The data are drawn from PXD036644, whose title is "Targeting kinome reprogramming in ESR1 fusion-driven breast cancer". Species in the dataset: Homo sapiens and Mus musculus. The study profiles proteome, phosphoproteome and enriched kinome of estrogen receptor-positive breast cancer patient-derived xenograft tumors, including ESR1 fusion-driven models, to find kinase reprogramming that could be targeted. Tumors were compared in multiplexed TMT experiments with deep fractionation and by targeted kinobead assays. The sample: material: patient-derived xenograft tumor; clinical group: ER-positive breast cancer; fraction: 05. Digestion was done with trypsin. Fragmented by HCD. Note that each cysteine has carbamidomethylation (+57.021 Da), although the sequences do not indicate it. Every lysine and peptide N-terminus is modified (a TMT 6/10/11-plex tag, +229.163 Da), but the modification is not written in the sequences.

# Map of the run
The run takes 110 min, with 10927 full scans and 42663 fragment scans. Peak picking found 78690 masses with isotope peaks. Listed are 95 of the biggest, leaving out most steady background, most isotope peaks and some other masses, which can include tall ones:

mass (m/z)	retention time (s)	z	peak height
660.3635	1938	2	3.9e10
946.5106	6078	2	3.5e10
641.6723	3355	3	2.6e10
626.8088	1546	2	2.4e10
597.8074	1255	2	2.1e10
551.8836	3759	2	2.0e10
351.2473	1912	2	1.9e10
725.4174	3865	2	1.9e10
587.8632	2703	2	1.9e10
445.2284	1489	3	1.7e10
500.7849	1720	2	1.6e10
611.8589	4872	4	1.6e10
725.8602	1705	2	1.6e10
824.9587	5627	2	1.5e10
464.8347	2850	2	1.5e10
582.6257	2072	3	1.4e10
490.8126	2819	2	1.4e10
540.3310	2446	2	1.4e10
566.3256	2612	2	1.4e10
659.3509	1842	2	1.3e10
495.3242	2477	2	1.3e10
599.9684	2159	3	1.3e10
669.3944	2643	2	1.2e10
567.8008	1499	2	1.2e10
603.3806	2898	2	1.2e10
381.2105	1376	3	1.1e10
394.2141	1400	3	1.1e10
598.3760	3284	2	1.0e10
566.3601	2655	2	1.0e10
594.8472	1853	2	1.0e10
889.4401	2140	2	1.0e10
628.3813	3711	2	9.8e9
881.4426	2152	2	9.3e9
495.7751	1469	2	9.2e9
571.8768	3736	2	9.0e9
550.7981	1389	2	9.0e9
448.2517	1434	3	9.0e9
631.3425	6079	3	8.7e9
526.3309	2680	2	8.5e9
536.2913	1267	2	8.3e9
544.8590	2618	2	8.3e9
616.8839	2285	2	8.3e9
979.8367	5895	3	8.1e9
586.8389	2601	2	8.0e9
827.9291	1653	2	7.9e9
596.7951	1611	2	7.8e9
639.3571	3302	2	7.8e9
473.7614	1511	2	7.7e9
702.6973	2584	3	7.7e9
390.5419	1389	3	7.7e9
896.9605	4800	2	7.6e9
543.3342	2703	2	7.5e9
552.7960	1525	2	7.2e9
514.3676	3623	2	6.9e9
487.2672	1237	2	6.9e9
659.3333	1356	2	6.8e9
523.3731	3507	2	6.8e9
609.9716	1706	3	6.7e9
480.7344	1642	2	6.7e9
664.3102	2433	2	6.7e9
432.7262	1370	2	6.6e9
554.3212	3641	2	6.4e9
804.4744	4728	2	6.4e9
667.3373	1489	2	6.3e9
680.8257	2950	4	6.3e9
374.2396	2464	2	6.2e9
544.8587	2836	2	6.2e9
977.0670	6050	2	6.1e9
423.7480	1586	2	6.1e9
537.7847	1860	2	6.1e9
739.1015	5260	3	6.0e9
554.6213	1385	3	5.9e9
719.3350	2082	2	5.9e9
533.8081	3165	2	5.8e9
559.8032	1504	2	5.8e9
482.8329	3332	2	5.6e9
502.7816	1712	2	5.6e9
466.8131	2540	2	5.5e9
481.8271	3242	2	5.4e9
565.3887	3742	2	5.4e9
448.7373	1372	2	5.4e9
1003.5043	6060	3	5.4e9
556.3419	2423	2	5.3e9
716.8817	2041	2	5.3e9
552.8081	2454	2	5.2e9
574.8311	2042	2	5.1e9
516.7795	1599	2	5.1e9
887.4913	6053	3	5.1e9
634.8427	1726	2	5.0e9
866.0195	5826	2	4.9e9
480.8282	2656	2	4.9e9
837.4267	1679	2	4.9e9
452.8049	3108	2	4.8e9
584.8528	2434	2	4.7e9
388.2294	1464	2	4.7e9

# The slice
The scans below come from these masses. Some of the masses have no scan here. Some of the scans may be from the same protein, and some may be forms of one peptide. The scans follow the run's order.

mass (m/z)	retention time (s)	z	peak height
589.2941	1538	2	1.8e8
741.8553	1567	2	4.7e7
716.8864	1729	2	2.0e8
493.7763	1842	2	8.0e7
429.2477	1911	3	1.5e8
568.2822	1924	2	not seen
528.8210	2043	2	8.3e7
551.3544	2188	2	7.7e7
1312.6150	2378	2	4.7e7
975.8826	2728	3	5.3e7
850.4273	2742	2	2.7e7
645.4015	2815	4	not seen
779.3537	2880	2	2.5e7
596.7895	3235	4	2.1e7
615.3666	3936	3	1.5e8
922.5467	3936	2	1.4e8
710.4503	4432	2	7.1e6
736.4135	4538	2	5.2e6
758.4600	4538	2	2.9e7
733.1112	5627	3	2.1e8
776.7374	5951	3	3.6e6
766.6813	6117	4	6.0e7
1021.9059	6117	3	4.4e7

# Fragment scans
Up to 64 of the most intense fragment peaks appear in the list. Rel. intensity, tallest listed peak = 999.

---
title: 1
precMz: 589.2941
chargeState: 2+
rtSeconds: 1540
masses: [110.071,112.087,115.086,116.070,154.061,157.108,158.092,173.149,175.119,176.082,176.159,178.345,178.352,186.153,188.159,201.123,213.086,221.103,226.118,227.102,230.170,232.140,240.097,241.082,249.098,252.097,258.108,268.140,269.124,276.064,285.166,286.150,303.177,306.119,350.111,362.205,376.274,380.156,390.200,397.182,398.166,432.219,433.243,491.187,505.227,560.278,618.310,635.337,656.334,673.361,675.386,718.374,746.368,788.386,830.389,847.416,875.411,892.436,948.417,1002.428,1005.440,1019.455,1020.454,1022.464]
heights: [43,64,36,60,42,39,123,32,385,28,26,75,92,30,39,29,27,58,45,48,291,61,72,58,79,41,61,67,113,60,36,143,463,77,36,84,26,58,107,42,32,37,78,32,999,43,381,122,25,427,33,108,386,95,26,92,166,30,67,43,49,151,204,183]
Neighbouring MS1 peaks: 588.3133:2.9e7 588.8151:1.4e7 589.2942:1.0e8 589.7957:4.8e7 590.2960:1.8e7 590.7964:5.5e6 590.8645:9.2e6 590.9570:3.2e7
ID: CDLQEQR (99%)
Protein: NF-kappa-B inhibitor-interacting Ras-like protein 2 (NKIRAS2, Q9NYR9)
Assignments:
175.119  y1
303.177  y2
432.219  y3
560.278  y4
673.361  y5
788.386  y6
390.200  b1
505.227  b2
618.310  b3
746.368  b4
875.411  b5
157.108  y1-H2O
158.092  y1-NH3
285.166  y2-H2O
286.150  y2-NH3
656.334  y5-NH3
362.205  a1
718.374  a4
847.416  a5
240.097  int. QE-H2O
258.108  int. QE
112.087  Imm-R-NH3
230.170  tag ion

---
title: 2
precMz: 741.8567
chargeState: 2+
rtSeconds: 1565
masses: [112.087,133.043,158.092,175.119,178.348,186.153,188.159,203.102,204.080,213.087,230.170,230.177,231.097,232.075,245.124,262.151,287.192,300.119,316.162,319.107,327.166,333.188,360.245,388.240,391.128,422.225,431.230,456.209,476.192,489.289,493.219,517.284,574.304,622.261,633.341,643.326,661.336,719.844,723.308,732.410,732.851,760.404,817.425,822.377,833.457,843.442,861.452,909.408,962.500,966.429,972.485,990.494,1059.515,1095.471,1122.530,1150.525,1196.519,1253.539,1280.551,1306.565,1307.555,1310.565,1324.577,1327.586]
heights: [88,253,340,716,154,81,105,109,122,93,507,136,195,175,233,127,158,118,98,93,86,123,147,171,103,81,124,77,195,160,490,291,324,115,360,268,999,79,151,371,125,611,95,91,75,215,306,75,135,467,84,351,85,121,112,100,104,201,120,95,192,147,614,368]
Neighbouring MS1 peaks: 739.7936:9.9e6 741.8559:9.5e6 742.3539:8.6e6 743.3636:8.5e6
ID: GTEGSVTECASR (99%)
Protein: Lysyl oxidase homolog 3 (Loxl3, Q9Z175, Mus musculus)
Assignments:
175.119  y1
262.151  y2
333.188  y3
493.219  y4
622.261  y5
723.308  y6
822.377  y7
909.408  y8
966.429  y9
1095.471  y10
1196.519  y11
287.192  b1
388.240  b2
517.284  b3
574.304  b4
661.336  b5
760.404  b6
861.452  b7
990.494  b8
1150.525  b9
158.092  y1-NH3
245.124  y2-NH3
316.162  y3-NH3
476.192  y4-NH3
643.326  b5-H2O
843.442  b7-H2O
972.485  b8-H2O
360.245  a2
489.289  a3
633.341  a5
732.410  a6
833.457  a7
962.500  a8
1122.530  a9
732.851  prec-H2O^2
203.102  int. TE-CO
204.080  int. CA-CO
213.087  int. TE-H2O
231.097  int. TE
232.075  int. CA
319.107  int. CAS
391.128  int. TEC
112.087  Imm-R-NH3
133.043  Imm-C(cam)
230.170  tag ion

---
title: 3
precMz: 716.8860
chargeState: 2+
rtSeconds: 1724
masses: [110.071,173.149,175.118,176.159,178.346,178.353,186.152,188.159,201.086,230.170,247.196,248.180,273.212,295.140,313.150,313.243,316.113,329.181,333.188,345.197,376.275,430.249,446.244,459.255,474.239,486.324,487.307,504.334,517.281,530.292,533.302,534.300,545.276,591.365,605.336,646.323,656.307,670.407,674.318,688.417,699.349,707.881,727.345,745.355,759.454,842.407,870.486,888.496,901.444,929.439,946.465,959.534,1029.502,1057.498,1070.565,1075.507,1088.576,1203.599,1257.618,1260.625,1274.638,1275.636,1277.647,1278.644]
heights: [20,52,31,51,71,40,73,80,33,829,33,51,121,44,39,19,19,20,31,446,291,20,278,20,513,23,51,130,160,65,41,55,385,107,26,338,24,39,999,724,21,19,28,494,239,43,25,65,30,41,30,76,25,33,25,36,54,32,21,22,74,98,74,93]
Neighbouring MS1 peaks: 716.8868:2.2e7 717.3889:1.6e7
ID: DEAEAPSQK (99%)
Protein: DNA repair protein XRCC1 (XRCC1, P18887)
Assignments:
376.275  y1
504.334  y2
591.365  y3
688.417  y4
759.454  y5
888.496  y6
959.534  y7
1088.576  y8
345.197  b1
474.239  b2
545.276  b3
674.318  b4
745.355  b5
842.407  b6
929.439  b7
1057.498  b8
486.324  y2-H2O
487.307  y2-NH3
670.407  y4-H2O
870.486  y6-H2O
1070.565  y8-H2O
656.307  b4-H2O
727.345  b5-H2O
446.244  a2
517.281  a3
646.323  a4
901.444  a7
1029.502  a8
707.881  prec-H2O^2
201.086  int. EA
295.140  int. PSQ-H2O
313.150  int. PSQ
230.170  tag ion

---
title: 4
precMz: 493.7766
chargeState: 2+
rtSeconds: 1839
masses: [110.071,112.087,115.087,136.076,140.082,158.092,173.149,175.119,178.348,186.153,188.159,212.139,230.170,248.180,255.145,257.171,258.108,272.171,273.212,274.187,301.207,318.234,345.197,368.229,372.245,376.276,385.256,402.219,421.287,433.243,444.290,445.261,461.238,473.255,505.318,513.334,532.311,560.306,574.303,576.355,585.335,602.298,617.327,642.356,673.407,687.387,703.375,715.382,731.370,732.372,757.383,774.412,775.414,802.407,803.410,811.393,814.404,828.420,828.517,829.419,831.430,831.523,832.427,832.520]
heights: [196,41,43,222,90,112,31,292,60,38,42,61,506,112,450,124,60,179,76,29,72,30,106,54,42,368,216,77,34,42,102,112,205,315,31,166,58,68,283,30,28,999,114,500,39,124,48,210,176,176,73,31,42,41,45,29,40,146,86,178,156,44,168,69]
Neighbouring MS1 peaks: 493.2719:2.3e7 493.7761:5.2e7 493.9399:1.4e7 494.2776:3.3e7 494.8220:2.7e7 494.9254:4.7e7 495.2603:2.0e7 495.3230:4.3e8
ID: DGAELPR (99%)
Protein: NF-kappa-B inhibitor-interacting Ras-like protein 2 (NKIRAS2, Q9NYR9)
Assignments:
175.119  y1
272.171  y2
385.256  y3
585.335  y5
642.356  y6
345.197  b1
402.219  b2
473.255  b3
602.298  b4
715.382  b5
158.092  y1-NH3
255.145  y2-NH3
368.229  y3-NH3
445.261  a3
574.303  a4
687.387  a5
258.108  int. GAE
112.087  Imm-R-NH3
230.170  tag ion

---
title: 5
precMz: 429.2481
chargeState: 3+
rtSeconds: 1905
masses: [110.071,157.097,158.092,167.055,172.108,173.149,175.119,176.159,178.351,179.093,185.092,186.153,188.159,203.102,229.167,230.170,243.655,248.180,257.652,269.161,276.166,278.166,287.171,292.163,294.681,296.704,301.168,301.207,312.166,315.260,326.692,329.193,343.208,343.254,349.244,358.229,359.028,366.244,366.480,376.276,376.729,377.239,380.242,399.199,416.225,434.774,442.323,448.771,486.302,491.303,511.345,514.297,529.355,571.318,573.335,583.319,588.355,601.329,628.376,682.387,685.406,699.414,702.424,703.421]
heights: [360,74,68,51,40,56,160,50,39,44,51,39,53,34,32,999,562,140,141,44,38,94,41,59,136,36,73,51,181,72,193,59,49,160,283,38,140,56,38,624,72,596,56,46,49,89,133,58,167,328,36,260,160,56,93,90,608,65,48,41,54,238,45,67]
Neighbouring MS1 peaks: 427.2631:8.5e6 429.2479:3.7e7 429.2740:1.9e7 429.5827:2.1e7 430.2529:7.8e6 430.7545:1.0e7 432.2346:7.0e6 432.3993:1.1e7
ID: FHSPPDK (99%)
Protein: DNA repair protein XRCC1 (XRCC1, P18887)
Assignments:
376.276  y1
491.303  y2
588.355  y3
294.681  y3^2
685.406  y4
343.208  y4^2
377.239  b1
514.297  b2
257.652  b2^2
601.329  b3
301.168  b3^2
583.319  b3-H2O
292.163  b3-H2O^2
349.244  a1
486.302  a2
573.335  a3
157.097  int. SP-CO
185.092  int. SP
110.071  Imm-H
230.170  tag ion

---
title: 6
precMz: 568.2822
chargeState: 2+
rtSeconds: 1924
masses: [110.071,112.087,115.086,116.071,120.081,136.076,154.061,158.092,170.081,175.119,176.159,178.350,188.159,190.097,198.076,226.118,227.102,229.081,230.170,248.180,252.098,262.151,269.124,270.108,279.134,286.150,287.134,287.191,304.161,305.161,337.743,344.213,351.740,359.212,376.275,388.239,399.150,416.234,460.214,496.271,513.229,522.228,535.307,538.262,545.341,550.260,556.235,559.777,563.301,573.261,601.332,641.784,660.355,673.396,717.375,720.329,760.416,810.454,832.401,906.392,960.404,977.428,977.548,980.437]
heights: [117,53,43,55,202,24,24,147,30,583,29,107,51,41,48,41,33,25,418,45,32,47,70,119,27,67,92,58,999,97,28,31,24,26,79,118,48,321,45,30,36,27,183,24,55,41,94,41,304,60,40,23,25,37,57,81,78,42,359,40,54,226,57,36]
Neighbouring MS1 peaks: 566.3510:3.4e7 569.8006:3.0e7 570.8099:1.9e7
ID: GEFPGDER (99%)
Protein: DNA repair protein XRCC1 (XRCC1, P18887)
Assignments:
175.119  y1
304.161  y2
573.261  y5
287.134  y5^2
720.329  y6
287.191  b1
416.234  b2
563.301  b3
660.355  b4
717.375  b5
832.401  b6
158.092  y1-NH3
286.150  y2-H2O
556.235  y5-NH3
388.239  a2
535.307  a3
270.108  int. PGD
399.150  int. PGDE
112.087  Imm-R-NH3
120.081  Imm-F
230.170  tag ion

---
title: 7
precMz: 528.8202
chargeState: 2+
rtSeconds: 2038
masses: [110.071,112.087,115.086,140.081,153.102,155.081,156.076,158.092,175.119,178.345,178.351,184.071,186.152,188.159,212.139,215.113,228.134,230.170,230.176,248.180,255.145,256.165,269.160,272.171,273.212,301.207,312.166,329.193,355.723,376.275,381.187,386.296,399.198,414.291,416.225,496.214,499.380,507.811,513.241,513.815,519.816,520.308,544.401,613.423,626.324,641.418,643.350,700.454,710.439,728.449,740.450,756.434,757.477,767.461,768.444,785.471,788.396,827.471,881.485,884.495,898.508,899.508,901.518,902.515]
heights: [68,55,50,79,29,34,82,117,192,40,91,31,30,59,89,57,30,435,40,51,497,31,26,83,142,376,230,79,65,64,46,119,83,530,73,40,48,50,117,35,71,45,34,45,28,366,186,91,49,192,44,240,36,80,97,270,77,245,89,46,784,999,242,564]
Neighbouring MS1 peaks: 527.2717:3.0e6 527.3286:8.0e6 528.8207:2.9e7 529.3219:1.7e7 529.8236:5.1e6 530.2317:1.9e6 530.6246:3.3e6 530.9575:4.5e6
ID: AIINSGPR (99%)
Protein: Small ribosomal subunit protein uS7 (RPS5, P46782)
Assignments:
175.119  y1
272.171  y2
329.193  y3
416.225  y4
643.350  y6
756.434  y7
301.207  b1
414.291  b2
641.418  b4
728.449  b5
785.471  b6
158.092  y1-NH3
255.145  y2-NH3
312.166  y3-NH3
399.198  y4-NH3
513.241  y5-NH3
626.324  y6-NH3
710.439  b5-H2O
767.461  b6-H2O
768.444  b6-NH3
273.212  a1
386.296  a2
499.380  a3
613.423  a4
700.454  a5
757.477  a6
519.816  prec-H2O^2
520.308  prec-NH3^2
155.081  int. GP
228.134  int. IN
112.087  Imm-R-NH3
230.170  tag ion

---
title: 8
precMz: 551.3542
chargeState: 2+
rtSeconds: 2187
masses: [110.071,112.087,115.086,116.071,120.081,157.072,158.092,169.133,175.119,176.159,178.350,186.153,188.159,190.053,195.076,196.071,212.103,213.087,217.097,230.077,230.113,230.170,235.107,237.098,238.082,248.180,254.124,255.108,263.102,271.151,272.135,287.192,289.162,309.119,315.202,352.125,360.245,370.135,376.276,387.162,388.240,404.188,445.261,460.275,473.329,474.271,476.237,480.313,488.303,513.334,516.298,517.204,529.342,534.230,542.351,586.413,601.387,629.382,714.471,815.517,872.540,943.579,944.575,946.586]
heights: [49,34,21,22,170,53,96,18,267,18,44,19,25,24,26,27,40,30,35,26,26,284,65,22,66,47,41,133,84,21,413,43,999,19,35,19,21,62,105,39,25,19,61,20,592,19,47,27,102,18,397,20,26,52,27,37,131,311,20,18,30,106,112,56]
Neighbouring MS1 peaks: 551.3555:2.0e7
ID: GTGAIPK (99%)
Protein: EH domain-binding protein 1-like protein 1 (Ehbp1l1, Q99MS7, Mus musculus)
Assignments:
376.276  y1
473.329  y2
586.413  y3
714.471  y5
815.517  y6
287.192  b1
388.240  b2
445.261  b3
516.298  b4
629.382  b5
360.245  a2
488.303  a4
601.387  a5
542.351  prec-H2O^2
212.103  int. TGA-H2O
230.113  int. TGA
230.170  tag ion

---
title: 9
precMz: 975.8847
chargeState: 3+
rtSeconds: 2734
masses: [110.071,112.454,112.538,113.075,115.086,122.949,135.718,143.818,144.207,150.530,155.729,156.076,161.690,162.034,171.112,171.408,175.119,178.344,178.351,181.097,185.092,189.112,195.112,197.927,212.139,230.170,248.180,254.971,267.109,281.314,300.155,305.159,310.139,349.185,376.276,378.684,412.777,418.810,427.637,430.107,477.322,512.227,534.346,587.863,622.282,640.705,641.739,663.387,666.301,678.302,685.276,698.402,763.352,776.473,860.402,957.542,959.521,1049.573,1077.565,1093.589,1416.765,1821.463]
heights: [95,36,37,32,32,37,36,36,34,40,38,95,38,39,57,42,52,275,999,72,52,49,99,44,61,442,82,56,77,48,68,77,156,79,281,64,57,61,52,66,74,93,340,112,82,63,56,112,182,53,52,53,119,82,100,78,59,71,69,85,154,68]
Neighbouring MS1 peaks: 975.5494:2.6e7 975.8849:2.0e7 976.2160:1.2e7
ID: unknown

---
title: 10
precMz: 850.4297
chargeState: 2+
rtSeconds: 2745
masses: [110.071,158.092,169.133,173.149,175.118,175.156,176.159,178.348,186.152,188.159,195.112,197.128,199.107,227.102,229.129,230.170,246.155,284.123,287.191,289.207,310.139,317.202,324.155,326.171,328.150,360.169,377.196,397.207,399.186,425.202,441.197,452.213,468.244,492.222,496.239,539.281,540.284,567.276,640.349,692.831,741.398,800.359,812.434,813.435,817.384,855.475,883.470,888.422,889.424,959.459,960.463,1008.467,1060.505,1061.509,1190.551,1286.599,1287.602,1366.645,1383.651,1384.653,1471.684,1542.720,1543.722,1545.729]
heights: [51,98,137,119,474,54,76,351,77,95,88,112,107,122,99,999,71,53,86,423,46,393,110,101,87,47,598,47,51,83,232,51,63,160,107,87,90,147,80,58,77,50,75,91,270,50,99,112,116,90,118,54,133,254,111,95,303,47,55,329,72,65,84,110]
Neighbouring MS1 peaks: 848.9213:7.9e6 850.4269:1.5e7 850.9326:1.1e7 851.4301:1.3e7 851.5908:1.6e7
ID: SPPETAAPVEDMAR (99%)
Protein: Bargin (BARGIN, Q6ZT62) (or a close relative)
Assignments:
175.118  y1
246.155  y2
377.196  y3
492.222  y4
817.384  y7
888.422  y8
959.459  y9
1060.505  y10
1286.599  y12
1383.651  y13
317.202  b1
640.349  b4
741.398  b5
812.434  b6
883.470  b7
158.092  y1-NH3
229.129  y2-NH3
360.169  y3-NH3
800.359  y7-NH3
289.207  a1
855.475  a7
310.139  int. PET-H2O
324.155  int. PPE
326.171  int. PVE
328.150  int. PET
397.207  int. APVE
399.186  int. PETA
425.202  int. PPET
441.197  int. PVED
496.239  int. PPETA
567.276  int. PPETAA
230.170  tag ion
889.424  y8 isotope

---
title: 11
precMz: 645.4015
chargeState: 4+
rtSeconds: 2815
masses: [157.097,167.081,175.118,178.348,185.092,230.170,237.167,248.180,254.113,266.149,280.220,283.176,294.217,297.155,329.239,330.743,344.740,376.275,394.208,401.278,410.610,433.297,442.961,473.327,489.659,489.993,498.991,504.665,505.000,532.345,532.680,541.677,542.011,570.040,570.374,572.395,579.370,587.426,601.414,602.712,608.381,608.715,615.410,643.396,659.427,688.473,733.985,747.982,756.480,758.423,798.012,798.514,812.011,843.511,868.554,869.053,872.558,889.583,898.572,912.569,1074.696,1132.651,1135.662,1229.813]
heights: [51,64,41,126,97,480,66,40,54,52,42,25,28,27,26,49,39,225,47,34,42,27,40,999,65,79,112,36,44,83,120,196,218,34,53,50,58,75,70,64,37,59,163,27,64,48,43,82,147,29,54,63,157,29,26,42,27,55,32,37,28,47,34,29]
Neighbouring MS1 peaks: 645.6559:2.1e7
ID: KTPSKPPAQLSPSVPK (90%)
Protein: DNA repair protein XRCC1 (XRCC1, P18887)
Assignments:
376.275  y1
473.327  y2
237.167  y2^2
572.395  y3
659.427  y4
756.480  y5
843.511  y6
587.426  b1
294.217  b1^2
688.473  b2
344.740  b2^2
872.558  b4
1229.813  b5
615.410  b5^2
410.610  b5^3
442.961  b6^3
747.982  b8^2
498.991  b8^3
812.011  b9^2
541.677  b9^3
868.554  b10^2
579.370  b10^3
608.381  b11^3
157.097  int. PS-CO
167.081  int. PS-H2O
185.092  int. PS
266.149  int. PPA
297.155  int. PAQ
394.208  int. PPAQ
643.396  int. TPSK
230.170  tag ion
542.011  b9^3 isotope
608.715  b11^3 isotope
869.053  b10^2 isotope

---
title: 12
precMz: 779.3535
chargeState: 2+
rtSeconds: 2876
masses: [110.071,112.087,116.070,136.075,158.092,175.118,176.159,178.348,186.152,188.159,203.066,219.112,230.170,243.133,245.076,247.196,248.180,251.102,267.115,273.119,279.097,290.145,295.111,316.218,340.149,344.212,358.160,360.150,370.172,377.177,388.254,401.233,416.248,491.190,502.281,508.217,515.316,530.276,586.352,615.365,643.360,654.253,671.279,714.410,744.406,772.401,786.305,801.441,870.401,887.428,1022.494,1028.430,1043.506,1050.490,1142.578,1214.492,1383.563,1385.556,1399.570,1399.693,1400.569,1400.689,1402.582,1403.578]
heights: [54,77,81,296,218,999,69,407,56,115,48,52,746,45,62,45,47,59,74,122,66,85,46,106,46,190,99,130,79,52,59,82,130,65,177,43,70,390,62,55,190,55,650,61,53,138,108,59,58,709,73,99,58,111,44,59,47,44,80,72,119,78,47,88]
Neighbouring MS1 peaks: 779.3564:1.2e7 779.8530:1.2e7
ID: NGELEDYMSDR (99%)
Protein: DNA repair protein XRCC1 (XRCC1, P18887)
Assignments:
175.118  y1
290.145  y2
377.177  y3
508.217  y4
671.279  y5
786.305  y6
1028.430  y8
1214.492  y10
344.212  b1
401.233  b2
530.276  b3
643.360  b4
772.401  b5
887.428  b6
1050.490  b7
158.092  y1-NH3
273.119  y2-NH3
360.150  y3-NH3
491.190  y4-NH3
654.253  y5-NH3
870.401  b6-NH3
316.218  a1
502.281  a3
615.365  a4
744.406  a5
1022.494  a7
203.066  int. SD
243.133  int. EL
245.076  int. ED
251.102  int. DY-CO
267.115  int. YM-CO
279.097  int. DY
295.111  int. YM
340.149  int. LED-H2O
358.160  int. LED
112.087  Imm-R-NH3
136.075  Imm-Y
230.170  tag ion

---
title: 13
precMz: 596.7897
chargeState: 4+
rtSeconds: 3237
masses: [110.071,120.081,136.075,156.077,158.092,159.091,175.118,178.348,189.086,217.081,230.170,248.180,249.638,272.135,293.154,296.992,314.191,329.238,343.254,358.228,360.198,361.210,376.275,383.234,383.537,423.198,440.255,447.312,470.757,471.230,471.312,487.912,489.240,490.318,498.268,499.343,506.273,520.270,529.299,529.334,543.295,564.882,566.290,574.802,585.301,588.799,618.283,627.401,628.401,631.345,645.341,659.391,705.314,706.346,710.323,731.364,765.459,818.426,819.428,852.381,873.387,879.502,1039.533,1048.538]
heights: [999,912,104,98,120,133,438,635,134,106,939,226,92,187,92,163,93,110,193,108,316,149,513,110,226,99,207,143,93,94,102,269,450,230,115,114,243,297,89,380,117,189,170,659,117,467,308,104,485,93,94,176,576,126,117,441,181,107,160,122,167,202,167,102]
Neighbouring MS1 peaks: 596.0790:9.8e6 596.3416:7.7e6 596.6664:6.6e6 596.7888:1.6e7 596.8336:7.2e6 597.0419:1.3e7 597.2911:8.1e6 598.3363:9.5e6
ID: IWVHNCHIGDAFSEEANR (99%)
Protein: Lysyl oxidase homolog 3 (Loxl3, Q9Z175, Mus musculus)
Assignments:
175.118  y1
360.198  y3
489.240  y4
618.283  y5
705.314  y6
852.381  y7
343.254  b1
529.334  b2
628.401  b3
765.459  b4
383.234  b4^2
879.502  b5
440.255  b5^2
1039.533  b6
520.270  b6^2
588.799  b7^2
645.341  b8^2
731.364  b10^2
487.912  b10^3
158.092  y1-NH3
272.135  y2-NH3
471.230  y4-H2O
189.086  int. SE-CO
217.081  int. SE
423.198  int. HIGD
110.071  Imm-H
120.081  Imm-F
159.091  Imm-W
230.170  tag ion

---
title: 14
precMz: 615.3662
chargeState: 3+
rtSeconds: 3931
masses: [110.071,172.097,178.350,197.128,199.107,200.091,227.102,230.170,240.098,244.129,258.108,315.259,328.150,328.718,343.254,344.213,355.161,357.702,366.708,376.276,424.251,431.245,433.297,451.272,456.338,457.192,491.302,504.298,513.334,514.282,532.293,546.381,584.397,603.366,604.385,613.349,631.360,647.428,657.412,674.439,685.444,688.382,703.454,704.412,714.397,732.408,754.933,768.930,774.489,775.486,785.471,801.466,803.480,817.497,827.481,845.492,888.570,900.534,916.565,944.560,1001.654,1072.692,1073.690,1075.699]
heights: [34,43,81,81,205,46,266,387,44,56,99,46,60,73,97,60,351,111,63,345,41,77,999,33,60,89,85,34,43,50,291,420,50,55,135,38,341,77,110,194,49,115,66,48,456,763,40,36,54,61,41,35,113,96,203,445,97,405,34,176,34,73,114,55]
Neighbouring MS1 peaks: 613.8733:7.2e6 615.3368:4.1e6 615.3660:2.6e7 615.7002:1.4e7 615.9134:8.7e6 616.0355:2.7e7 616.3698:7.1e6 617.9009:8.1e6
ID: NSTVTLVPEQIGK (99%)
Protein: TOM1-like protein 1 (TOM1L1, O75674)
Assignments:
376.276  y1
433.297  y2
546.381  y3
674.439  y4
803.480  y5
900.534  y6
344.213  b1
431.245  b2
532.293  b3
631.360  b4
732.408  b5
845.492  b6
944.560  b7
657.412  y4-NH3
785.471  y5-H2O
491.302  y7-H2O^2
514.282  b3-H2O
613.349  b4-H2O
714.397  b5-H2O
827.481  b6-H2O
504.298  a3
603.366  a4
704.412  a5
817.497  a6
916.565  a7
197.128  int. VP
199.107  int. PE-CO
227.102  int. PE
240.098  int. EQ-H2O
258.108  int. EQ
355.161  int. PEQ
230.170  tag ion
Likely also present: LLQTIGK (2+), giving b2 456.338, b3 584.397, y4 647.428, b4 685.444, y5 775.486, y6 888.570

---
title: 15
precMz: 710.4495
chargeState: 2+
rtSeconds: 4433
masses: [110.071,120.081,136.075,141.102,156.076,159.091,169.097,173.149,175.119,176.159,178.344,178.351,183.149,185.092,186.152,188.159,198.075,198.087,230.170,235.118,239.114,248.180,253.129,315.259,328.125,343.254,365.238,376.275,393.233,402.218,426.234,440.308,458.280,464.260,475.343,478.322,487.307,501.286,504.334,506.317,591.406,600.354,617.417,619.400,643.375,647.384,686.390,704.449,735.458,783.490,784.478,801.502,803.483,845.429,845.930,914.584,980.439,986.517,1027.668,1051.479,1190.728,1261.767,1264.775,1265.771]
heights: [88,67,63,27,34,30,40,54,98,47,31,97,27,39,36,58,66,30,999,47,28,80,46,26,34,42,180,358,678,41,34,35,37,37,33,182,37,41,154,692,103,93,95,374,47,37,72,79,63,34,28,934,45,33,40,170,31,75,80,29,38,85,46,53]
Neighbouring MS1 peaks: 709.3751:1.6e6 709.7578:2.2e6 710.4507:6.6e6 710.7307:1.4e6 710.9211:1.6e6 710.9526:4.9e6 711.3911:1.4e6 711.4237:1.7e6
ID: YIIPSLQK (99%)
Protein: Protein sidekick-1 (SDK1, Q7Z5N4)
Assignments:
376.275  y1
504.334  y2
617.417  y3
704.449  y4
801.502  y5
914.584  y6
1027.668  y7
393.233  b1
506.317  b2
619.400  b3
803.483  b5
487.307  y2-NH3
783.490  y5-H2O
784.478  y5-NH3
365.238  a1
478.322  a2
591.406  a3
185.092  int. PS
426.234  int. PSLQ
136.075  Imm-Y
230.170  tag ion

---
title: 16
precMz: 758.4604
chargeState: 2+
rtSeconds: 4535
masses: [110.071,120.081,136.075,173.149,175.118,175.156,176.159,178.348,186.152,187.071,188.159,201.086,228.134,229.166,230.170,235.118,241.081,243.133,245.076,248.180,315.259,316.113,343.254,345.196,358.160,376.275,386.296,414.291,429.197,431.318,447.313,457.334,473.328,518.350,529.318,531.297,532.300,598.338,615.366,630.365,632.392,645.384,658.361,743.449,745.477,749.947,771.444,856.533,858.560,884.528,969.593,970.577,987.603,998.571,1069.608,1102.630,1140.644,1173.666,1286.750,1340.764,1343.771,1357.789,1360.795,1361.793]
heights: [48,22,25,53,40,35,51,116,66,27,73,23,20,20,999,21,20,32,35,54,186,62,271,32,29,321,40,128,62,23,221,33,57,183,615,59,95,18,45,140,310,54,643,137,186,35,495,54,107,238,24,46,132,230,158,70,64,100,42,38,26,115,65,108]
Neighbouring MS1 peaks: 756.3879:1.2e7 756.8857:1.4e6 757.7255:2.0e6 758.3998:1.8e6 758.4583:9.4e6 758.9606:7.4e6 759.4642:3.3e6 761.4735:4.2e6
ID: LADELINAAK (99%)
Protein: Small ribosomal subunit protein uS7 (RPS5, P46782)
Assignments:
376.275  y1
447.313  y2
518.350  y3
632.392  y4
745.477  y5
858.560  y6
987.603  y7
1102.630  y8
1173.666  y9
343.254  b1
414.291  b2
529.318  b3
658.361  b4
771.444  b5
884.528  b6
998.571  b7
1069.608  b8
1140.644  b9
615.366  y4-NH3
969.593  y7-H2O
970.577  y7-NH3
315.259  a1
386.296  a2
630.365  a4
743.449  a5
856.533  a6
749.947  prec-NH3^2
187.071  int. AD
228.134  int. IN
243.133  int. EL
245.076  int. DE
316.113  int. ADE
358.160  int. DEL
429.197  int. ADEL
230.170  tag ion

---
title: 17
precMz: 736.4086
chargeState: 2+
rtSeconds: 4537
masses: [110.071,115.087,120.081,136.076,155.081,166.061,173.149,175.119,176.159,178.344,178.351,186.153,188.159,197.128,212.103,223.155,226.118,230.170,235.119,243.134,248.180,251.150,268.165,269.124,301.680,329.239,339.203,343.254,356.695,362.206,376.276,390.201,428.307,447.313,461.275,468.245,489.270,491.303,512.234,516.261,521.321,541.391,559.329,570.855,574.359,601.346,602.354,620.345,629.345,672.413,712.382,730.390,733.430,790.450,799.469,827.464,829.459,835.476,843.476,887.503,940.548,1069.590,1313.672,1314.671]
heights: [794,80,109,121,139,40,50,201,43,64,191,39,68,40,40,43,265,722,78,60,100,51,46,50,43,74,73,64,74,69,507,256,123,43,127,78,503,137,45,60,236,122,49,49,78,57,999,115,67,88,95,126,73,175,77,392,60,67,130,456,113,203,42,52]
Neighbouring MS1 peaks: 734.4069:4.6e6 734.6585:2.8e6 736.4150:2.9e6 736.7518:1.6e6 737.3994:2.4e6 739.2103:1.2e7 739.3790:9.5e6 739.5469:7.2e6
ID: none found
Part of the spectrum fits: CVLPQLELHPGLEDK (3+), giving y1 376.276, b2 489.270, y2 491.303, b3 602.354, y3 620.345, y4 733.430, y5 790.450, b5 827.464, y6 887.503, b6 940.548, b7 1069.590

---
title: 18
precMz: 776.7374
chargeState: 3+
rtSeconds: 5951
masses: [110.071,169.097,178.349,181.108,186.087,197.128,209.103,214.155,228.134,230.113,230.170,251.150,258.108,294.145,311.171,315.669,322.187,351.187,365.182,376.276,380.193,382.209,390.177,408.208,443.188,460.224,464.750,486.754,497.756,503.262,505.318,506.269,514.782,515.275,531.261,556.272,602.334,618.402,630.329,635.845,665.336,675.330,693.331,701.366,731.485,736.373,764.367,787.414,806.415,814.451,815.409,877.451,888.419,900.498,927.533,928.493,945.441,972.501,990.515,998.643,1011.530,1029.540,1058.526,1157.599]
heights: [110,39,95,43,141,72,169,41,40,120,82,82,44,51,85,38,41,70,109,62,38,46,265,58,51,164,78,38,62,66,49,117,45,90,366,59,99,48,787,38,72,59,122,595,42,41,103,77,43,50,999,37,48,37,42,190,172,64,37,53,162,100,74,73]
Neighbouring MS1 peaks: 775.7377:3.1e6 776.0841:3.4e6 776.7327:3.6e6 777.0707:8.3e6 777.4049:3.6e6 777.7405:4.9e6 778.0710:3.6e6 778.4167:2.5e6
ID: DDAVANLTQLIGGAQELHAY (99%)
Protein: AP-1 complex subunit gamma-like 2 (AP1G2, O75843)
Assignments:
390.177  y3
503.262  y4
888.419  y8
945.441  y9
1058.526  y10
460.224  b2
531.261  b3
630.329  b4
701.366  b5
815.409  b6
928.493  b7
1029.540  b8
1157.599  b9
1011.530  b8-H2O
602.334  a4
787.414  a6
900.498  a7
181.108  int. HA-CO
186.087  int. AN
209.103  int. HA
228.134  int. NL
230.113  int. TQ
251.150  int. LH
258.108  int. QE
322.187  int. LHA
380.193  int. ELH
110.071  Imm-H
230.170  tag ion

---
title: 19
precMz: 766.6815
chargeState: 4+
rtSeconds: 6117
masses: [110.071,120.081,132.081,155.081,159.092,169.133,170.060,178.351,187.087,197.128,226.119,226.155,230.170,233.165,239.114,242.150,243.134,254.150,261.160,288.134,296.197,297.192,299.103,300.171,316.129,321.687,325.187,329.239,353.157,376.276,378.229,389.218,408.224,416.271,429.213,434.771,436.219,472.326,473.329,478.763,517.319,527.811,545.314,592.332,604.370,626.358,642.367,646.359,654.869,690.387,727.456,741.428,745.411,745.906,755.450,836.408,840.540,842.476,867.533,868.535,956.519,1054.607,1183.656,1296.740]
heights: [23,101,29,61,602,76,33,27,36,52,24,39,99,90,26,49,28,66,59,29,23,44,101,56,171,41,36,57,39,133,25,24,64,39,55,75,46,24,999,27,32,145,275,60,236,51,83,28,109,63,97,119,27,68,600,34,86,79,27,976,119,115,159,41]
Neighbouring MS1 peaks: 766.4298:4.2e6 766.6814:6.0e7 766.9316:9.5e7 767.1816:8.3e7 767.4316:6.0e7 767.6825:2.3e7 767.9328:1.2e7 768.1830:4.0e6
ID: VSEPLLWELFLQAGPVVNTHMPK (99%)
Protein: Splicing factor 3B subunit 4 (SF3B4, Q15427)
Assignments:
376.276  y1
473.329  y2
604.370  y3
741.428  y4
842.476  y5
956.519  y6
478.763  y6^2
626.358  y9^2
654.869  y10^2
690.387  y11^2
329.239  b1
416.271  b2
545.314  b3
642.367  b4
755.450  b5
868.535  b6
1054.607  b7
1183.656  b8
1296.740  b9
646.359  y10-NH3^2
745.411  y12-H2O^2
745.906  y12-NH3^2
517.319  a3
727.456  a5
840.540  a6
155.081  int. GP
169.133  int. PV-CO
197.128  int. PV
226.119  int. AGP
233.165  int. LF-CO
239.114  int. TH
242.150  int. LQ
243.134  int. EL
254.150  int. GPV
261.160  int. LF
288.134  int. WE-CO
296.197  int. PVV
300.171  int. LW
316.129  int. WE
325.187  int. AGPV
353.157  int. NTH
389.218  int. FLQ
429.213  int. LWE
110.071  Imm-H
120.081  Imm-F
159.092  Imm-W
230.170  tag ion

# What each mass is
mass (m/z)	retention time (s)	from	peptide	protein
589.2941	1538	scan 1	CDLQEQR	NKIRAS2
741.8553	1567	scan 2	GTEGSVTECASR	Loxl3
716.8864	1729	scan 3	DEAEAPSQK	XRCC1
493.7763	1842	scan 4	DGAELPR	NKIRAS2
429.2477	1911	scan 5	FHSPPDK	XRCC1
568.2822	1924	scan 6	GEFPGDER	XRCC1
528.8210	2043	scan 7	AIINSGPR	RPS5
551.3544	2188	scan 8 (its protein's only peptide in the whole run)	GTGAIPK	Ehbp1l1 (rests on one peptide)
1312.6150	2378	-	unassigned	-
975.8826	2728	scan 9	unassigned	-
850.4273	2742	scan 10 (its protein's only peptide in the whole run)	SPPETAAPVEDMAR	BARGIN (or a close relative) (rests on one peptide)
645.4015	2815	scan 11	KTPSKPPAQLSPSVPK	XRCC1
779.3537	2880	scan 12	NGELEDYMSDR	XRCC1
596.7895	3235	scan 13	IWVHNCHIGDAFSEEANR	Loxl3
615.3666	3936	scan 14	NSTVTLVPEQIGK	TOM1L1
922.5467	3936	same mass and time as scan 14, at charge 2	NSTVTLVPEQIGK	TOM1L1
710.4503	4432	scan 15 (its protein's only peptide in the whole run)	YIIPSLQK	SDK1 (rests on one peptide)
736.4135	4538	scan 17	unassigned	-
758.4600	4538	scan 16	LADELINAAK	RPS5
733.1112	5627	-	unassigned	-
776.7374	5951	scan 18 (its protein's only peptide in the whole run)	DDAVANLTQLIGGAQELHAY	AP1G2 (rests on one peptide)
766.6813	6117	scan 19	VSEPLLWELFLQAGPVVNTHMPK	SF3B4
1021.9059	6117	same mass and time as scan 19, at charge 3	VSEPLLWELFLQAGPVVNTHMPK	SF3B4

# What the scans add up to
- Scans 1 and 4: 2 peptides of NF-kappa-B inhibitor-interacting Ras-like protein 2 (NKIRAS2, Q9NYR9). These scans cover residues 67-73 and 122-128 of its 191 residues.
- Scans 2 and 13: 2 peptides of Lysyl oxidase homolog 3 (Loxl3, Q9Z175, Mus musculus). These scans cover residues 117-128 and 723-740 of its 754 residues.
- Scans 3, 5, 6, 11 and 12: 5 peptides of DNA repair protein XRCC1 (XRCC1, P18887). These scans cover residues 149-164, 256-271, 552-559 and 570-580 of its 633 residues.
- Scans 7 and 16: 2 peptides of Small ribosomal subunit protein uS7 (RPS5, P46782). These scans cover residues 115-122 and 173-182 of its 204 residues.